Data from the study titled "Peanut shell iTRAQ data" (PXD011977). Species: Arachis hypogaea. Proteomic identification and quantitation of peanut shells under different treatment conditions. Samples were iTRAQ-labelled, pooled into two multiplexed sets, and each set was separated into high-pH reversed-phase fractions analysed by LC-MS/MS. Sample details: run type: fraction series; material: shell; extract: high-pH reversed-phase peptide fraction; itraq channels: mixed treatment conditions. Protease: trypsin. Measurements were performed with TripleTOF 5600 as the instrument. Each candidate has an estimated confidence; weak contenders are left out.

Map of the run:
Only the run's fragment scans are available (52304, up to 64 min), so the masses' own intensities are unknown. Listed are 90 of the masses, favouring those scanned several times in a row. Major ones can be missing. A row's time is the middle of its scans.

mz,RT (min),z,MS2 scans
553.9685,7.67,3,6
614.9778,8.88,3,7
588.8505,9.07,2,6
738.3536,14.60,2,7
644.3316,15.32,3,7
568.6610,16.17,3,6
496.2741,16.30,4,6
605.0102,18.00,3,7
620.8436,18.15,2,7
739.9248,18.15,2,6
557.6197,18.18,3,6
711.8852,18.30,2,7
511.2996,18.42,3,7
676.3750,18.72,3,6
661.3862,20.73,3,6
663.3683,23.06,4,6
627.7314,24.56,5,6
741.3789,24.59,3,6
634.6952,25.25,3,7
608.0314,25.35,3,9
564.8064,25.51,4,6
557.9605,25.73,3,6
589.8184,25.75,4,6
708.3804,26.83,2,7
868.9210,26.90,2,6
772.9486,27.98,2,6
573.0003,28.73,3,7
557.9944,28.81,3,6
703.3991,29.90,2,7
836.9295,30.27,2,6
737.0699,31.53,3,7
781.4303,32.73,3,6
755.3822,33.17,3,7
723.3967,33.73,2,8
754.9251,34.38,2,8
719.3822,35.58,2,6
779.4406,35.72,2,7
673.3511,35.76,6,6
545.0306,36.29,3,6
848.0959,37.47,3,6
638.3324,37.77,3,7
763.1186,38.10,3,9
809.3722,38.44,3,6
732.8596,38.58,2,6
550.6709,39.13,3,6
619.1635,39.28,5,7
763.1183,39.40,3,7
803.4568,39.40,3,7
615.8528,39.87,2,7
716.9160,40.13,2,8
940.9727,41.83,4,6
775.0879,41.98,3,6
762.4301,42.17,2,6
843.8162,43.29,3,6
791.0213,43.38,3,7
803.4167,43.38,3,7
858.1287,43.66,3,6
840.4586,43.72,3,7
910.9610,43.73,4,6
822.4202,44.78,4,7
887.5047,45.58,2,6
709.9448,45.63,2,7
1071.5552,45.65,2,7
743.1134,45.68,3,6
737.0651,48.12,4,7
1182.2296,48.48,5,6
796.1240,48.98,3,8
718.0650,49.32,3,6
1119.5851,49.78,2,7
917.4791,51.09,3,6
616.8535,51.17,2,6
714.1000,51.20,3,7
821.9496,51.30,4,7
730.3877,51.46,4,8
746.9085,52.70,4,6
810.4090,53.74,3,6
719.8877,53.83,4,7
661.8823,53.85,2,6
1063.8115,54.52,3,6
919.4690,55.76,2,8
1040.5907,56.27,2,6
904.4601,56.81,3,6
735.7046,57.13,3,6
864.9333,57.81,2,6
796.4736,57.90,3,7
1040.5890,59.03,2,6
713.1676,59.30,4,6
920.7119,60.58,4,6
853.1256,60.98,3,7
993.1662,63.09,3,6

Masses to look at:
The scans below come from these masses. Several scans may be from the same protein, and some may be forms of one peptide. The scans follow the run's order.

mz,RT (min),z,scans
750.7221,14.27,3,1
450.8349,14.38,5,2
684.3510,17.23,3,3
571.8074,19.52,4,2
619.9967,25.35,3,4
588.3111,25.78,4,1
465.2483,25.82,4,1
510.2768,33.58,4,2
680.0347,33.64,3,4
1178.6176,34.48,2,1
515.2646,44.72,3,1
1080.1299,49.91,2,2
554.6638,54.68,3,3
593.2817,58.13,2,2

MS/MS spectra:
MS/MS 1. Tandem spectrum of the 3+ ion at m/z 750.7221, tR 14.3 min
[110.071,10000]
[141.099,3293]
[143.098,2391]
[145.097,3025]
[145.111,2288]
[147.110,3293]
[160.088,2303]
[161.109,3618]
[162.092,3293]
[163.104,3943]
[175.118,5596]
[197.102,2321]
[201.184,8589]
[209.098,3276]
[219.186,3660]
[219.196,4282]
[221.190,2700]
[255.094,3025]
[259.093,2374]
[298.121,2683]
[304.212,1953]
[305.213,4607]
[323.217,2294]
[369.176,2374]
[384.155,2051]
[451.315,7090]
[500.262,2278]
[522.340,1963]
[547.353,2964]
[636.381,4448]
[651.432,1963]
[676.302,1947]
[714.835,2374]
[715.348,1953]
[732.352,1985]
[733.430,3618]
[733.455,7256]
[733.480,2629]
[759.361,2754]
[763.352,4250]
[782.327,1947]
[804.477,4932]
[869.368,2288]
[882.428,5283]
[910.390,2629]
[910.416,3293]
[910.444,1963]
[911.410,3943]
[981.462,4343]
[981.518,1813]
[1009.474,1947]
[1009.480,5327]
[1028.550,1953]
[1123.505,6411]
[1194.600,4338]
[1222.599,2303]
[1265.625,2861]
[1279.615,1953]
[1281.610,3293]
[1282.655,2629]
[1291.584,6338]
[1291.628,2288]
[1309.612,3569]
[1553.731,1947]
Marked peaks: 451.32 y1, 733.46 y4, 804.48 y5, 676.30 b6, 763.35 b7, 910.42 b8, 1009.47 b9, 1123.51 b10, 1222.60 b11, 1309.61 b12, 759.36 b14 2+, 981.52 y16-NH3 2+, 384.16 b3-NH3, 1291.63 b12-H2O, 714.84 b13-H2O 2+, 110.07 immonium H, 305.21 tag ion
Rank 1: DREFAGSFVNVSHAPNAK[iTRAQ8plex]
How sure: very high, 99%

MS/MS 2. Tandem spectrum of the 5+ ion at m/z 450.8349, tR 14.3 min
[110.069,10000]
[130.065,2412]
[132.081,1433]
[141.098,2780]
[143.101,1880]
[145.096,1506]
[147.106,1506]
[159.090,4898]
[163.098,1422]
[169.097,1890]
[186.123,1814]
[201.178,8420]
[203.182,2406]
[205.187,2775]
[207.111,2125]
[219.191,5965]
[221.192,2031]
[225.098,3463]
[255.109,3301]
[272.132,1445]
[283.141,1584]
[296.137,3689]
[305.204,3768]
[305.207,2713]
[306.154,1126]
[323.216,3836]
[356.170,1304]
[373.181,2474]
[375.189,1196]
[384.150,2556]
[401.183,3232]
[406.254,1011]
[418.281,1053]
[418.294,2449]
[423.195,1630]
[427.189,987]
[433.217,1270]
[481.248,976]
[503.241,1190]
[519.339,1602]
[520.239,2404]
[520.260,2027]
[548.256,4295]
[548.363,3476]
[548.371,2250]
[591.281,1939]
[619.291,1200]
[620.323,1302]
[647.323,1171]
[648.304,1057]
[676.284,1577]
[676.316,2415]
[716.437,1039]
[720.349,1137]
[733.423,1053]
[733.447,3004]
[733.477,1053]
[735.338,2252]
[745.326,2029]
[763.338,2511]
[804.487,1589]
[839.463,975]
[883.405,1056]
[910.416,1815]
Same neutral mass as scan 1, in a different charge state and at about the same time. The peaks in common include that scan's b6, b7, b8, y4 and y5.
Marked peaks: 733.45 y4, 804.49 y5, 272.13 b2, 401.18 b3, 548.26 b4, 619.29 b5, 676.32 b6, 763.34 b7, 910.42 b8, 716.44 y4-NH3, 255.11 b2-NH3, 384.15 b3-NH3, 745.33 b7-H2O, 373.18 a3, 520.26 a4, 283.14 internal APN, 296.14 internal SHA, 110.07 immonium H
Rank 1: DREFAGSFVNVSHAPNAK[iTRAQ8plex]
How sure: very high, 99%

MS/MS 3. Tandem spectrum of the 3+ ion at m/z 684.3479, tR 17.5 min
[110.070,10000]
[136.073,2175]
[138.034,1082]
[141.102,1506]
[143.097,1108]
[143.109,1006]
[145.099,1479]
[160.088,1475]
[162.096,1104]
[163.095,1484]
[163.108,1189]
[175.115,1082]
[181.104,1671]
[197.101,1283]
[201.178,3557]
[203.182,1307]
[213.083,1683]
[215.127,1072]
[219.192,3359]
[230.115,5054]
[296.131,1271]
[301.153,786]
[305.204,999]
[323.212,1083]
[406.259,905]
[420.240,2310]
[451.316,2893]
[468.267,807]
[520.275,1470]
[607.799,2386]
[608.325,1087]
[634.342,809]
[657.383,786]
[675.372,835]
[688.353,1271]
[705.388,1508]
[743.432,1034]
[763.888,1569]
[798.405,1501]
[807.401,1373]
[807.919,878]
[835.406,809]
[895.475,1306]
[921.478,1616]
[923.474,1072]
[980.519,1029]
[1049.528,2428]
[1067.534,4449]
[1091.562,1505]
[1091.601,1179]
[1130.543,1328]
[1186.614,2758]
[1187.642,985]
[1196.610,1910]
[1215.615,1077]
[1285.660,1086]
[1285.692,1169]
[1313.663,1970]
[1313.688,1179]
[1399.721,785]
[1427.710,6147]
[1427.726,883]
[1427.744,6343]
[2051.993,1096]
Marked peaks: 230.12 y2, 301.15 y3, 420.24 b1, 705.39 b3, 923.47 b5, 980.52 b6, 1067.53 b7, 607.80 b8 2+, 1313.69 b9, 1427.73 b10, 763.89 b11 2+, 807.40 b12 2+, 213.08 y2-NH3, 688.35 b3-NH3, 1049.53 b7-H2O, 1196.61 b8-H2O, 798.41 b12-H2O 2+, 1285.69 a9, 1399.72 a10, 110.07 immonium H
Rank 1: [iTRAQ8plex]-DREFAGSFVNVSHAPN
How sure: very high, 99%

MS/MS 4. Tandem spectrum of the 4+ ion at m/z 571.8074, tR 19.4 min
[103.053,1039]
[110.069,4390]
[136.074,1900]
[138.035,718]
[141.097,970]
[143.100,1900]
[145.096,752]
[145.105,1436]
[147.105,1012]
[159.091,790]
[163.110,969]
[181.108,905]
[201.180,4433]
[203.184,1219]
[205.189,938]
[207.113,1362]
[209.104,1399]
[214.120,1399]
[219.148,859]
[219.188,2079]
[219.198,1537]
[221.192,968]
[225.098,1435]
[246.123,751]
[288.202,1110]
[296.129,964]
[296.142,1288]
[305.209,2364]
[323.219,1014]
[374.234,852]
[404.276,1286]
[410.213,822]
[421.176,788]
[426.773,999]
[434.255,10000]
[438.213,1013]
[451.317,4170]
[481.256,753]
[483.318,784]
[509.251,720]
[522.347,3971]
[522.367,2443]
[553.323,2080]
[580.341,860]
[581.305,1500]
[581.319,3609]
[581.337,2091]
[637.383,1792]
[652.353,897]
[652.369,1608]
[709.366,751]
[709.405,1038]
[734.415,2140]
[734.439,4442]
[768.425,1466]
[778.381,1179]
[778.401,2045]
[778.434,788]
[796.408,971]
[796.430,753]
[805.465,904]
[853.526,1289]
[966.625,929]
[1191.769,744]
Marked peaks: 451.32 y1, 522.35 y2, 637.38 y3, 734.44 y4, 805.47 y5, 434.26 b1, 581.32 b2, 652.35 b3, 709.37 b4, 796.41 b5, 778.40 b5-H2O, 553.32 a2, 110.07 immonium H, 305.21 tag ion
Rank 1: [iTRAQ8plex]-EFAGSFVNVSHAPN[Deamidated]AK[iTRAQ8plex]
How sure: very high, 99%

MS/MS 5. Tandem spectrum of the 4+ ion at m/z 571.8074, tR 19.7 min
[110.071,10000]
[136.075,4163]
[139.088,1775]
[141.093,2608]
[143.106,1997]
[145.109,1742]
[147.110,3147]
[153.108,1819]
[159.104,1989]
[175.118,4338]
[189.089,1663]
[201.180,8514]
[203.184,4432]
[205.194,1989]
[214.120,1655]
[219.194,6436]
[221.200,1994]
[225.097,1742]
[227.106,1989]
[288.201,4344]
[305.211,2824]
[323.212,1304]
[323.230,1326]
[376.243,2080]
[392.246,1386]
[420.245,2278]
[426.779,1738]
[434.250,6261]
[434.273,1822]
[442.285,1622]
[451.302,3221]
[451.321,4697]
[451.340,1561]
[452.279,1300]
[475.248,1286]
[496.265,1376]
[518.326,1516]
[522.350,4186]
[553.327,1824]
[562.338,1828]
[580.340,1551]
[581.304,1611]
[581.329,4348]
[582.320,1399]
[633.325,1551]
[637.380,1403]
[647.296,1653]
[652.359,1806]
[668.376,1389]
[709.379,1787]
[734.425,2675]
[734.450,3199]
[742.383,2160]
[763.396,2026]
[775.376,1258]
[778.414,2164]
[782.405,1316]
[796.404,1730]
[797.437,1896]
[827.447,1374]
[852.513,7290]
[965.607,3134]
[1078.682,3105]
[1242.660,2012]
The same precursor as scan 4 and at about the same time. Recurring here: that scan's b2, b3, b4, b5, y1, y2, y3 and y4.
Marked peaks: 451.32 y1, 522.35 y2, 637.38 y3, 734.43 y4, 1242.66 y9, 434.25 b1, 581.33 b2, 652.36 b3, 709.38 b4, 796.40 b5, 778.41 b5-H2O, 553.33 a2, 110.07 immonium H, 305.21 tag ion
Rank 1: [iTRAQ8plex]-EFAGSFVNVSHAPN[Deamidated]AK[iTRAQ8plex]
How sure: very high, 98%

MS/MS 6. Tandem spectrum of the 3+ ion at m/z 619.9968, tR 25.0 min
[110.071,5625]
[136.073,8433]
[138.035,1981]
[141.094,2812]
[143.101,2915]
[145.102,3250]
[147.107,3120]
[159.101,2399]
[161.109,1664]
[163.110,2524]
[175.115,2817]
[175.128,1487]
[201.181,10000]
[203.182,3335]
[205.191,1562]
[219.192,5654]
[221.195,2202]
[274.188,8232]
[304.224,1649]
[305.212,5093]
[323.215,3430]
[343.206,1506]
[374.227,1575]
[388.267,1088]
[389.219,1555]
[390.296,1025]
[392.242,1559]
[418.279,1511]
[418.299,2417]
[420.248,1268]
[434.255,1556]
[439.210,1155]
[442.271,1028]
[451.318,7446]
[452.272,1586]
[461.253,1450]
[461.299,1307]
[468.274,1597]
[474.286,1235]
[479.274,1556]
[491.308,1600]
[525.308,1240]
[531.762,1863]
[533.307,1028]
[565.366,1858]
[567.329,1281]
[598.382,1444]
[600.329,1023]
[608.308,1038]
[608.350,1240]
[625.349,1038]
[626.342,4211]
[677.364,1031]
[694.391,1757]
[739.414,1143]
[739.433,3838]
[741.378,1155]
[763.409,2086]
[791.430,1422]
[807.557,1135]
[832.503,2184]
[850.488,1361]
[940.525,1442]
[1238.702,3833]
Marked peaks: 451.32 y1, 565.37 y2, 694.39 y3, 392.24 b1, 479.27 b2, 626.34 b3, 739.43 b4, 791.43 y4-H2O, 608.31 y7-NH3 2+, 136.07 immonium Y, 305.21 tag ion
Rank 1: [iTRAQ8plex]-SSFLFYDENK[iTRAQ8plex]
How sure: very high, 99%

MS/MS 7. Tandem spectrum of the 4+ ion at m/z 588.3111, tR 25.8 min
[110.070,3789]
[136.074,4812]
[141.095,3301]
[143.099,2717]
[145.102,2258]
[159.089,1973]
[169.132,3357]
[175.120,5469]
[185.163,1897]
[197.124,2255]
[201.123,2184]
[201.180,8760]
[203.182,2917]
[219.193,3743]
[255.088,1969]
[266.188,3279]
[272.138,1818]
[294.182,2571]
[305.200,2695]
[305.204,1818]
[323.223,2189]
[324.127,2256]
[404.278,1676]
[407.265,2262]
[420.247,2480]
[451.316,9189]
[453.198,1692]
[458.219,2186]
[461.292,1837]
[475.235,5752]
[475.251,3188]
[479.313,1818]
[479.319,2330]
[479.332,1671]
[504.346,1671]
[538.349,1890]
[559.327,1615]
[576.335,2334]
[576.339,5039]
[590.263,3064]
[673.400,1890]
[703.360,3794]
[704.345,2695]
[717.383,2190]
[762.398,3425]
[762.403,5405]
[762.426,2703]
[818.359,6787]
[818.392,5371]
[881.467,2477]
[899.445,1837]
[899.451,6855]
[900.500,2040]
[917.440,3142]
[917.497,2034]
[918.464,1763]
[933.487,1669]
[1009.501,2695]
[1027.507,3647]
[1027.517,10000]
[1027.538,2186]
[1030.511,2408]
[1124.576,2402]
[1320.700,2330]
Marked peaks: 175.12 y1, 475.24 y3, 590.26 y4, 703.36 y5, 818.39 y6, 917.44 y7, 1030.51 y8, 576.34 b2, 762.40 b4, 899.45 b5, 1027.52 b6, 1124.58 b7, 1320.70 b9, 717.38 b10 2+, 272.14 y2-NH3, 458.22 y3-NH3, 899.45 y7-H2O, 881.47 b5-H2O, 1009.50 b6-H2O, 294.18 internal PPV, 324.13 internal AN[Deamidated]H, 407.27 internal PPVL, 110.07 immonium H, 159.09 immonium W
Rank 1: [iTRAQ8plex]-R[Deamidated]NAN[Deamidated]HQPPVLVDLDWNR
How sure: low, 50%
Other contenders: [iTRAQ8plex]-RN[Deamidated]AN[Deamidated]HQPPVLVDLDWNR - low, 45%
Localization is not certain.

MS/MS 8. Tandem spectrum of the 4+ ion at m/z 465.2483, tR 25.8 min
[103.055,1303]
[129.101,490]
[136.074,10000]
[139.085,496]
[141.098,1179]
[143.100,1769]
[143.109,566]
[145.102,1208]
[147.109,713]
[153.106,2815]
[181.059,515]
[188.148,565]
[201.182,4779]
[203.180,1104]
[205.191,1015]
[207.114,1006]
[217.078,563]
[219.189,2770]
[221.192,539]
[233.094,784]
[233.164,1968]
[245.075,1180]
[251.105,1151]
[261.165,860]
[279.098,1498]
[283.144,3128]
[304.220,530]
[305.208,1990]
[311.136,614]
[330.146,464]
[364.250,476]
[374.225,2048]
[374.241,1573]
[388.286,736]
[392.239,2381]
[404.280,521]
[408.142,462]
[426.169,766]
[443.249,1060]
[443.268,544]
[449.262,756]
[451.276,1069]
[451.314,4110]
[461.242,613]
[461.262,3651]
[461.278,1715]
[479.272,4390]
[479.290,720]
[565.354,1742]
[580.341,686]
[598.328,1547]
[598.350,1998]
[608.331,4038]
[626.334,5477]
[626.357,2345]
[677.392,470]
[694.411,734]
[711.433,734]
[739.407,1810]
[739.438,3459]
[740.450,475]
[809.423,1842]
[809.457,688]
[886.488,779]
The same neutral mass as scan 6, in a different charge state. Recurring here: that scan's b1, b2, b3, y1 and y2.
Marked peaks: 451.31 y1, 565.35 y2, 694.41 y3, 809.42 y4, 392.24 b1, 479.27 b2, 626.33 b3, 739.41 b4, 886.49 b5, 461.26 b2-H2O, 608.33 b3-H2O, 364.25 a1, 451.28 a2, 598.35 a3, 217.08 internal DE-CO, 245.08 internal DE, 311.14 internal FY, 136.07 immonium Y, 305.21 tag ion
Rank 1: [iTRAQ8plex]-SSFLFYDENK[iTRAQ8plex]
How sure: very high, 99%

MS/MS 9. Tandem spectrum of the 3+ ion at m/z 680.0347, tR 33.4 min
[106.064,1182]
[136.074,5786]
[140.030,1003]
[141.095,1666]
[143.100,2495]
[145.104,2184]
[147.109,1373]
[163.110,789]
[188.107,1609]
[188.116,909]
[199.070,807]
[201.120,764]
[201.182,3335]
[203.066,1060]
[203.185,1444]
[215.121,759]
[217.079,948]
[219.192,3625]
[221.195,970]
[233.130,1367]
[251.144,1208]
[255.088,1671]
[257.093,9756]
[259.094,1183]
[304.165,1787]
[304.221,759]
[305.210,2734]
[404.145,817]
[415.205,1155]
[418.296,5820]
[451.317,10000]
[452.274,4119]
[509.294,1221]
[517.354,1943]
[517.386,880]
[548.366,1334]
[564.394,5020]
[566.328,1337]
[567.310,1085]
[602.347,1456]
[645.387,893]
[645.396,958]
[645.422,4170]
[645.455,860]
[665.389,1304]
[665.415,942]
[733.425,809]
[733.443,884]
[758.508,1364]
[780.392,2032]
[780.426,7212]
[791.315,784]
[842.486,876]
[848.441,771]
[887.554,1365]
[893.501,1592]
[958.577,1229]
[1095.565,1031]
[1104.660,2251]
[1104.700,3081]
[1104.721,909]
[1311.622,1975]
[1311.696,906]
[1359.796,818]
Marked peaks: 451.32 y1, 564.39 y2, 842.49 y4, 452.27 b1, 509.29 b2, 566.33 b3, 665.39 b4, 780.43 b5, 893.50 b6, 1095.57 b8, 1311.62 b10, 136.07 immonium Y, 305.21 tag ion
Rank 1: [iTRAQ8plex]-FGGVDLSDTDYLK[iTRAQ8plex]
How sure: very high, 99%

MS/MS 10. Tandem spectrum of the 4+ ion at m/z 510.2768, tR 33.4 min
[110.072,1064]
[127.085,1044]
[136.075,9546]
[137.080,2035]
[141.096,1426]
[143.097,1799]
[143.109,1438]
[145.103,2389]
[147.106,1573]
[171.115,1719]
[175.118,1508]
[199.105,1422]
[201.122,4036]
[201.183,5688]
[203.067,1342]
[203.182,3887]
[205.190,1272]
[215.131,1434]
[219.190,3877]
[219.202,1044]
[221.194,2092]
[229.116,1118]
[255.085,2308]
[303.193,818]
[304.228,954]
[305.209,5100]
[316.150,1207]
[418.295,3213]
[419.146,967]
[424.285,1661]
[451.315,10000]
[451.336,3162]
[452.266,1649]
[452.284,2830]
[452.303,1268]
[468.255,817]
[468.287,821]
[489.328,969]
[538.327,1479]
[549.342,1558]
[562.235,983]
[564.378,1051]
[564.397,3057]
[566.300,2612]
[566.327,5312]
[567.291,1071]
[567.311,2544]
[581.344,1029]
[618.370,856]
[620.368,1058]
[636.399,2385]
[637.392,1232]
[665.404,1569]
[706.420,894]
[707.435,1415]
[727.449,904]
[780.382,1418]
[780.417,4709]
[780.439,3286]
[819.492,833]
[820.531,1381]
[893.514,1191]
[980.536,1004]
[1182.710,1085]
The same neutral mass as scan 9, at another charge and at about the same time. The peaks in common include scan 9's b1, b3, b4, b5, b6, y1 and y2.
Marked peaks: 451.32 y1, 564.40 y2, 452.28 b1, 566.33 b3, 665.40 b4, 780.42 b5, 893.51 b6, 980.54 b7, 424.29 a1, 538.33 a3, 316.15 internal DLS, 136.08 immonium Y
Rank 1: [iTRAQ8plex]-FGGVDLSDTDYLK[iTRAQ8plex]
How sure: very high, 99%

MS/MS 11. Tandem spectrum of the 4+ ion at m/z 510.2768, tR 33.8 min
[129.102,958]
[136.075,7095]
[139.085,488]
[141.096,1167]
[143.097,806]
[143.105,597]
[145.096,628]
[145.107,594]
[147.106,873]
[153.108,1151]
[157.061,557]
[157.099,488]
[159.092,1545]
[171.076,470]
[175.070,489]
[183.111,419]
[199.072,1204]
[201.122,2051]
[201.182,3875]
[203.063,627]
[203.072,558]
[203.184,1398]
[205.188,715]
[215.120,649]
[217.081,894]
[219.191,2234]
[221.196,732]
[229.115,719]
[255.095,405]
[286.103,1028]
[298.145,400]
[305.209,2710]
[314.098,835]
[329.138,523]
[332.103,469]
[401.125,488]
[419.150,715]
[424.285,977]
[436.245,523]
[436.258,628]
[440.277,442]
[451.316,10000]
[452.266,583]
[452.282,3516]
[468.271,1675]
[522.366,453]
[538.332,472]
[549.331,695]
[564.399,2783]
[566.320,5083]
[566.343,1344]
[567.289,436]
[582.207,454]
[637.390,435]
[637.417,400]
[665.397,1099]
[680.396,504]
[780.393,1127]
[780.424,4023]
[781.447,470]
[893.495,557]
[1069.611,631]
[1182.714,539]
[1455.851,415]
Same precursor as scan 10 and at about the same time. Shared peaks include that scan's b1, b3, b4, b5, b6, y1 and y2.
Marked peaks: 451.32 y1, 564.40 y2, 452.28 b1, 566.32 b3, 665.40 b4, 780.42 b5, 893.50 b6, 424.29 a1, 538.33 a3, 637.39 a4, 183.11 internal LS-H2O, 199.07 internal DT-H2O, 201.12 internal LS, 217.08 internal DT, 229.12 internal DL, 136.08 immonium Y, 305.21 tag ion
Rank 1: [iTRAQ8plex]-FGGVDLSDTDYLK[iTRAQ8plex]
How sure: very high, 99%

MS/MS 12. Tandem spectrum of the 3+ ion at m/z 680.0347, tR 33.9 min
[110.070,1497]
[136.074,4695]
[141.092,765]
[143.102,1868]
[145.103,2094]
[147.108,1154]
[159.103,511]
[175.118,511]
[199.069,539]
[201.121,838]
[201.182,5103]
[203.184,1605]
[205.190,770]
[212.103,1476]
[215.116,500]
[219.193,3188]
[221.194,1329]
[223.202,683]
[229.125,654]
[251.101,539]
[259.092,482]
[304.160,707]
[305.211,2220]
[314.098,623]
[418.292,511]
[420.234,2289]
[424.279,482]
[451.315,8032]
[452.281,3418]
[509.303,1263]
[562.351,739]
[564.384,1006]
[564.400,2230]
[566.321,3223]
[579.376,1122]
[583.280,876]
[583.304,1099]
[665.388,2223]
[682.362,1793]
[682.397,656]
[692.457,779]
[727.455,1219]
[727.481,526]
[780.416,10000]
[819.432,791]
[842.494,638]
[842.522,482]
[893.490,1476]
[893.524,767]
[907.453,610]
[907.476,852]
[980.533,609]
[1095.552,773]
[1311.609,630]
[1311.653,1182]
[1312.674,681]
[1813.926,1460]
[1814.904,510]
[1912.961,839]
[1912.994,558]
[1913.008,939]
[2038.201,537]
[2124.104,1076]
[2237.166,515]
The same precursor as scan 9. Shared peaks include scan 9's b3, b4, b5, b6, b8, y1, y2 and y4.
Marked peaks: 451.32 y1, 564.40 y2, 727.46 y3, 842.49 y4, 452.28 b1, 509.30 b2, 566.32 b3, 665.39 b4, 780.42 b5, 893.49 b6, 980.53 b7, 1095.55 b8, 1311.65 b10, 424.28 a1, 201.12 internal LS, 136.07 immonium Y, 305.21 tag ion
Rank 1: [iTRAQ8plex]-FGGVDLSDTDYLK[iTRAQ8plex]
How sure: very high, 99%

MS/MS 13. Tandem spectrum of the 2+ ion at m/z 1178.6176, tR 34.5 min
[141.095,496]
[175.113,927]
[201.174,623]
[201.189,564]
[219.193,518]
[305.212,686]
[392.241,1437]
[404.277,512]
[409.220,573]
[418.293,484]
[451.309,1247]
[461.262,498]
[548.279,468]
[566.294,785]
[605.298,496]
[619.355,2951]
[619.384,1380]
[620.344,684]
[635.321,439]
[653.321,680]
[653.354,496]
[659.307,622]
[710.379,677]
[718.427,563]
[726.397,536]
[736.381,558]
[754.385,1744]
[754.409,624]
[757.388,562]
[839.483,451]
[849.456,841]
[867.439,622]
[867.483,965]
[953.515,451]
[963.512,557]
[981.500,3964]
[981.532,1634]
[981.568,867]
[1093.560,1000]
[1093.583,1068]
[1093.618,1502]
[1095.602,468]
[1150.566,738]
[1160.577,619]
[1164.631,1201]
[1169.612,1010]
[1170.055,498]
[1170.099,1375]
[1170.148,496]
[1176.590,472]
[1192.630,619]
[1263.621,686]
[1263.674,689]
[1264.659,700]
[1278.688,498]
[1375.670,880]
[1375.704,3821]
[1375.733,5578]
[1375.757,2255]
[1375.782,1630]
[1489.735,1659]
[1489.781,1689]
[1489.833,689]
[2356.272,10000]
Marked peaks: 409.22 y3, 619.36 y5, 718.43 y6, 1093.58 y9, 1164.63 y10, 1278.69 y11, 1375.73 y12, 1489.78 y13, 392.24 b1, 754.39 b5, 867.48 b6, 981.50 b7, 1192.63 b9, 461.26 b2-H2O, 635.32 b4-H2O, 736.38 b5-H2O, 849.46 b6-H2O, 963.51 b7-H2O, 726.40 a5, 839.48 a6, 1169.61 precursor-H2O 2+, 1170.10 precursor-NH3 2+, 305.21 tag ion
Rank 1: [iTRAQ8plex]-SSSSTLNPNAPMFVPLAYR
How sure: very high, 99%

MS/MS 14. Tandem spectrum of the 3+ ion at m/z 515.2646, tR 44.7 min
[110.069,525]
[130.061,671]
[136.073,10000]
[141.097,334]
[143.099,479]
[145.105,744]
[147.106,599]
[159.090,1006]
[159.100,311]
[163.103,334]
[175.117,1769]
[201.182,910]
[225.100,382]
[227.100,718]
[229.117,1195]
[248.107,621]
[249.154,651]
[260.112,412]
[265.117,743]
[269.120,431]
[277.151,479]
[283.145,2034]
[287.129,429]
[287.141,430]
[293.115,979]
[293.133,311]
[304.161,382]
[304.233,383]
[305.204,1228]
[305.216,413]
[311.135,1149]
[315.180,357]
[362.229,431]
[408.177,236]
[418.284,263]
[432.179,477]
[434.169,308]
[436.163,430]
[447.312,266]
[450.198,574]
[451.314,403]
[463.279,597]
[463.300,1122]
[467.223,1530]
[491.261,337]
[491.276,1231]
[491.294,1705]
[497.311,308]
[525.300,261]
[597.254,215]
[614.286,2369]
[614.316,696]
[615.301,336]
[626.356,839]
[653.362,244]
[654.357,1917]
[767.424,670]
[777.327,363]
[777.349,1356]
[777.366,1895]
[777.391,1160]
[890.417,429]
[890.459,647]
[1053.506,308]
Marked peaks: 175.12 y1, 304.16 y2, 467.22 y3, 614.29 y4, 777.35 y5, 1053.51 y7, 491.29 b1, 654.36 b2, 767.42 b3, 450.20 y3-NH3, 463.30 a1, 626.36 a2, 277.15 internal YL, 283.15 internal YF-CO, 311.14 internal YF, 136.07 immonium Y, 159.09 immonium W
Rank 1: [iTRAQ8plex]-WYLYFYER
How sure: very high, 99%

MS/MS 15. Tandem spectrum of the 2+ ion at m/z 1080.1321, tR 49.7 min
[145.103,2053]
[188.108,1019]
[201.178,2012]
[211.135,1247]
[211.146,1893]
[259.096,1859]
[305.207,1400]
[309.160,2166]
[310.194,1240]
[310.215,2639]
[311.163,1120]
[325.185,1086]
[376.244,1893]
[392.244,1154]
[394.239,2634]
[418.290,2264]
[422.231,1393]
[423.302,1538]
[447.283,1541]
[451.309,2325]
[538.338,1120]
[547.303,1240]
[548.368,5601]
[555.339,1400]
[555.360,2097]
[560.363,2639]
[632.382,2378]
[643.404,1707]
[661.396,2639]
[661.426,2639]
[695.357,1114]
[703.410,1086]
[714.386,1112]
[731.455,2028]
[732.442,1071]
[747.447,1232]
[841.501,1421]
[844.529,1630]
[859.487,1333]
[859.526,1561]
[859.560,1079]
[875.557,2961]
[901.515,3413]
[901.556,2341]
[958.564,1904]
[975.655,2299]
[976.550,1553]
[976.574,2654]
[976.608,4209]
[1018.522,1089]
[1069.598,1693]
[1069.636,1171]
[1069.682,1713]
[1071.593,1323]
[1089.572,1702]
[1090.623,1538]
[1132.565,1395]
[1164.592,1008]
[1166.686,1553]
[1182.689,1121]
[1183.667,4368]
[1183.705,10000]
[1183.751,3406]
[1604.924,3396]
Marked peaks: 555.36 y5, 976.57 y9, 1090.62 y10, 376.24 b1, 447.28 b2, 560.36 b3, 661.43 b4, 859.53 b6, 1069.64 b8, 1183.71 b9, 1604.92 b13, 643.40 b4-H2O, 841.50 b6-H2O, 1166.69 b9-NH3, 325.19 internal PLN
Rank 1: [iTRAQ8plex]-AALTPTPLNPPNLPLVLN
How sure: moderate, 80%

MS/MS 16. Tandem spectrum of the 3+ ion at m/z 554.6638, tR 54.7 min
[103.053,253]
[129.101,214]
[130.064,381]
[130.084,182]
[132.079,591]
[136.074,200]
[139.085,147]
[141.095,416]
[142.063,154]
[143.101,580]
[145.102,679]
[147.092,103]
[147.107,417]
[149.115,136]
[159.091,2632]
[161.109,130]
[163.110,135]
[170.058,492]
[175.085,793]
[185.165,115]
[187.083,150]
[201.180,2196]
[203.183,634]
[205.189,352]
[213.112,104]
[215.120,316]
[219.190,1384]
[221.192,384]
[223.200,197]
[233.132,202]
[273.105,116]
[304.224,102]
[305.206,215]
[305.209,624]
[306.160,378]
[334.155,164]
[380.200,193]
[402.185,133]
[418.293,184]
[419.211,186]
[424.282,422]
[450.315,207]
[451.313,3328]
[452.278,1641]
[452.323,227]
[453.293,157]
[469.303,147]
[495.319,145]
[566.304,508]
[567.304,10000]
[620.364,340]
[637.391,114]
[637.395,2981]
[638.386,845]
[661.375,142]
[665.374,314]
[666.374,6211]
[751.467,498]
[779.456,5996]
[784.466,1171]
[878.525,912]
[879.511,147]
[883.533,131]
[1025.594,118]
Marked peaks: 451.31 y1, 637.40 y2, 784.47 y3, 883.53 y4, 452.28 b1, 567.30 b2, 666.37 b3, 779.46 b4, 878.53 b5, 1025.59 b6, 620.36 y2-NH3, 424.28 a1, 638.39 a3, 751.47 a4, 306.16 internal FW-CO, 334.16 internal FW, 159.09 immonium W, 305.21 tag ion
Rank 1: [iTRAQ8plex]-FDVLVFWK[iTRAQ8plex]
How sure: very high, 99%

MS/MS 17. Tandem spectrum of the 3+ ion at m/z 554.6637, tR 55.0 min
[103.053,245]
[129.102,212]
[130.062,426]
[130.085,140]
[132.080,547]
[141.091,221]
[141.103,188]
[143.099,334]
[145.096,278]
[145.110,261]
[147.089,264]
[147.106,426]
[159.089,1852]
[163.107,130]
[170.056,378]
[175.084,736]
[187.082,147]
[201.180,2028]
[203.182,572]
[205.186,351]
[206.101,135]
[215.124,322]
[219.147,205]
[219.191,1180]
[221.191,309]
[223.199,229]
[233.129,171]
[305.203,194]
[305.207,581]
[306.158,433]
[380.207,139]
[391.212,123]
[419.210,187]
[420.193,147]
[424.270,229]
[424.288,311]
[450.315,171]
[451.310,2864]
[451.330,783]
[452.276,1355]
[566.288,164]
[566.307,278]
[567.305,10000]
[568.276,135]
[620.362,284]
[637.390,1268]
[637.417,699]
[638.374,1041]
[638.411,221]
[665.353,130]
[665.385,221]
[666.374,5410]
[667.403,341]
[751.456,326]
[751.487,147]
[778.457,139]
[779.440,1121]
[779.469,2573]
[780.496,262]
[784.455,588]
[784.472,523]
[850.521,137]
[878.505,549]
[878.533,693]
Same precursor as scan 16 and at about the same time. The peaks in common include that scan's b1, b2, b3, b4, b5, y1, y2 and y3.
Marked peaks: 451.31 y1, 637.39 y2, 784.47 y3, 452.28 b1, 567.31 b2, 666.37 b3, 779.47 b4, 878.53 b5, 620.36 y2-NH3, 424.29 a1, 638.37 a3, 159.09 immonium W
Rank 1: [iTRAQ8plex]-FDVLVFWK[iTRAQ8plex]
How sure: very high, 99%

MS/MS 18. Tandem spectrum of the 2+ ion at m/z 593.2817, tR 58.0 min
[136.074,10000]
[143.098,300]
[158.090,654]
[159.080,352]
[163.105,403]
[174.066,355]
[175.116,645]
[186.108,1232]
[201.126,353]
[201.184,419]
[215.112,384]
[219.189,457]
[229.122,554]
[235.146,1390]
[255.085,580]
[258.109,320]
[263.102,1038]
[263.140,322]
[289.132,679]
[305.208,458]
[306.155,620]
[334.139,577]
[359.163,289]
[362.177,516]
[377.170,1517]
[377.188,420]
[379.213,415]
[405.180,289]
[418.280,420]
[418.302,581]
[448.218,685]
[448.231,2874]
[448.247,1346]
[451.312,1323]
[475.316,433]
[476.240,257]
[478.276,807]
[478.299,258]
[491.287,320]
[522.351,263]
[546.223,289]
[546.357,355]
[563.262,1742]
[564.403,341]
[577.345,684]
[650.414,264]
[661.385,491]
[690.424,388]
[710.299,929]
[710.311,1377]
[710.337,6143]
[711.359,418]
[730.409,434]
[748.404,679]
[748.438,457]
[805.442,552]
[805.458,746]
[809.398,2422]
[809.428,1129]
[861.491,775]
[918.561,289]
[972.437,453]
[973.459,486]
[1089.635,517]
Marked peaks: no assignments
Rank 1: none found

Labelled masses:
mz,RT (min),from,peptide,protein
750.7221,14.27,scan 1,DREFAGSFVNVSHAPNAK[iTRAQ8plex],Tyrosinase copper-binding domain-containing protein (A0A444ZWV1)
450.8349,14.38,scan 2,DREFAGSFVNVSHAPNAK[iTRAQ8plex],Tyrosinase copper-binding domain-containing protein (A0A444ZWV1)
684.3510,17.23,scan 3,[iTRAQ8plex]-DREFAGSFVNVSHAPN,Tyrosinase copper-binding domain-containing protein (A0A444ZWV1)
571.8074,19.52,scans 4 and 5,[iTRAQ8plex]-EFAGSFVNVSHAPN[Deamidated]AK[iTRAQ8plex],Tyrosinase copper-binding domain-containing protein (A0A444ZWV1)
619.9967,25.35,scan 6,[iTRAQ8plex]-SSFLFYDENK[iTRAQ8plex],Tyrosinase copper-binding domain-containing protein (A0A444ZWV1)
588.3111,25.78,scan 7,[iTRAQ8plex]-R[Deamidated]NAN[Deamidated]HQPPVLVDLDWNR (site uncertain),Tyrosinase copper-binding domain-containing protein (A0A444ZWV1)
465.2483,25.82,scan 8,[iTRAQ8plex]-SSFLFYDENK[iTRAQ8plex],Tyrosinase copper-binding domain-containing protein (A0A444ZWV1)
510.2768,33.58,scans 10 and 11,[iTRAQ8plex]-FGGVDLSDTDYLK[iTRAQ8plex],Tyrosinase copper-binding domain-containing protein (A0A444ZWV1)
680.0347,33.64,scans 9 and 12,[iTRAQ8plex]-FGGVDLSDTDYLK[iTRAQ8plex],Tyrosinase copper-binding domain-containing protein (A0A444ZWV1)
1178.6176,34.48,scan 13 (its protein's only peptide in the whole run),[iTRAQ8plex]-SSSSTLNPNAPMFVPLAYR,Uncharacterized protein (A0A445C4Y2) (rests on one peptide)
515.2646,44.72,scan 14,[iTRAQ8plex]-WYLYFYER,Tyrosinase copper-binding domain-containing protein (A0A444ZWV1)
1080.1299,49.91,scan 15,[iTRAQ8plex]-AALTPTPLNPPNLPLVLN (uncertain),"Tyrosinase copper-binding domain-containing protein (A0A444ZWV1), if the peptide is right"
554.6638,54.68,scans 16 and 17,[iTRAQ8plex]-FDVLVFWK[iTRAQ8plex],Tyrosinase copper-binding domain-containing protein (A0A444ZWV1)
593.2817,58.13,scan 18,unassigned,-

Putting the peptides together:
- Scans 1, 2, 3, 4, 5, 6, 7, 8, 9, 10, 11, 12, 14, 16 and 17: 8 peptides of Tyrosinase copper-binding domain-containing protein (Ahy_B03g063277, A0A444ZWV1). These scans cover residues 205-212, 254-270, 369-391, 490-497 and 507-524 of its 578 residues. Scan 15 may belong here too.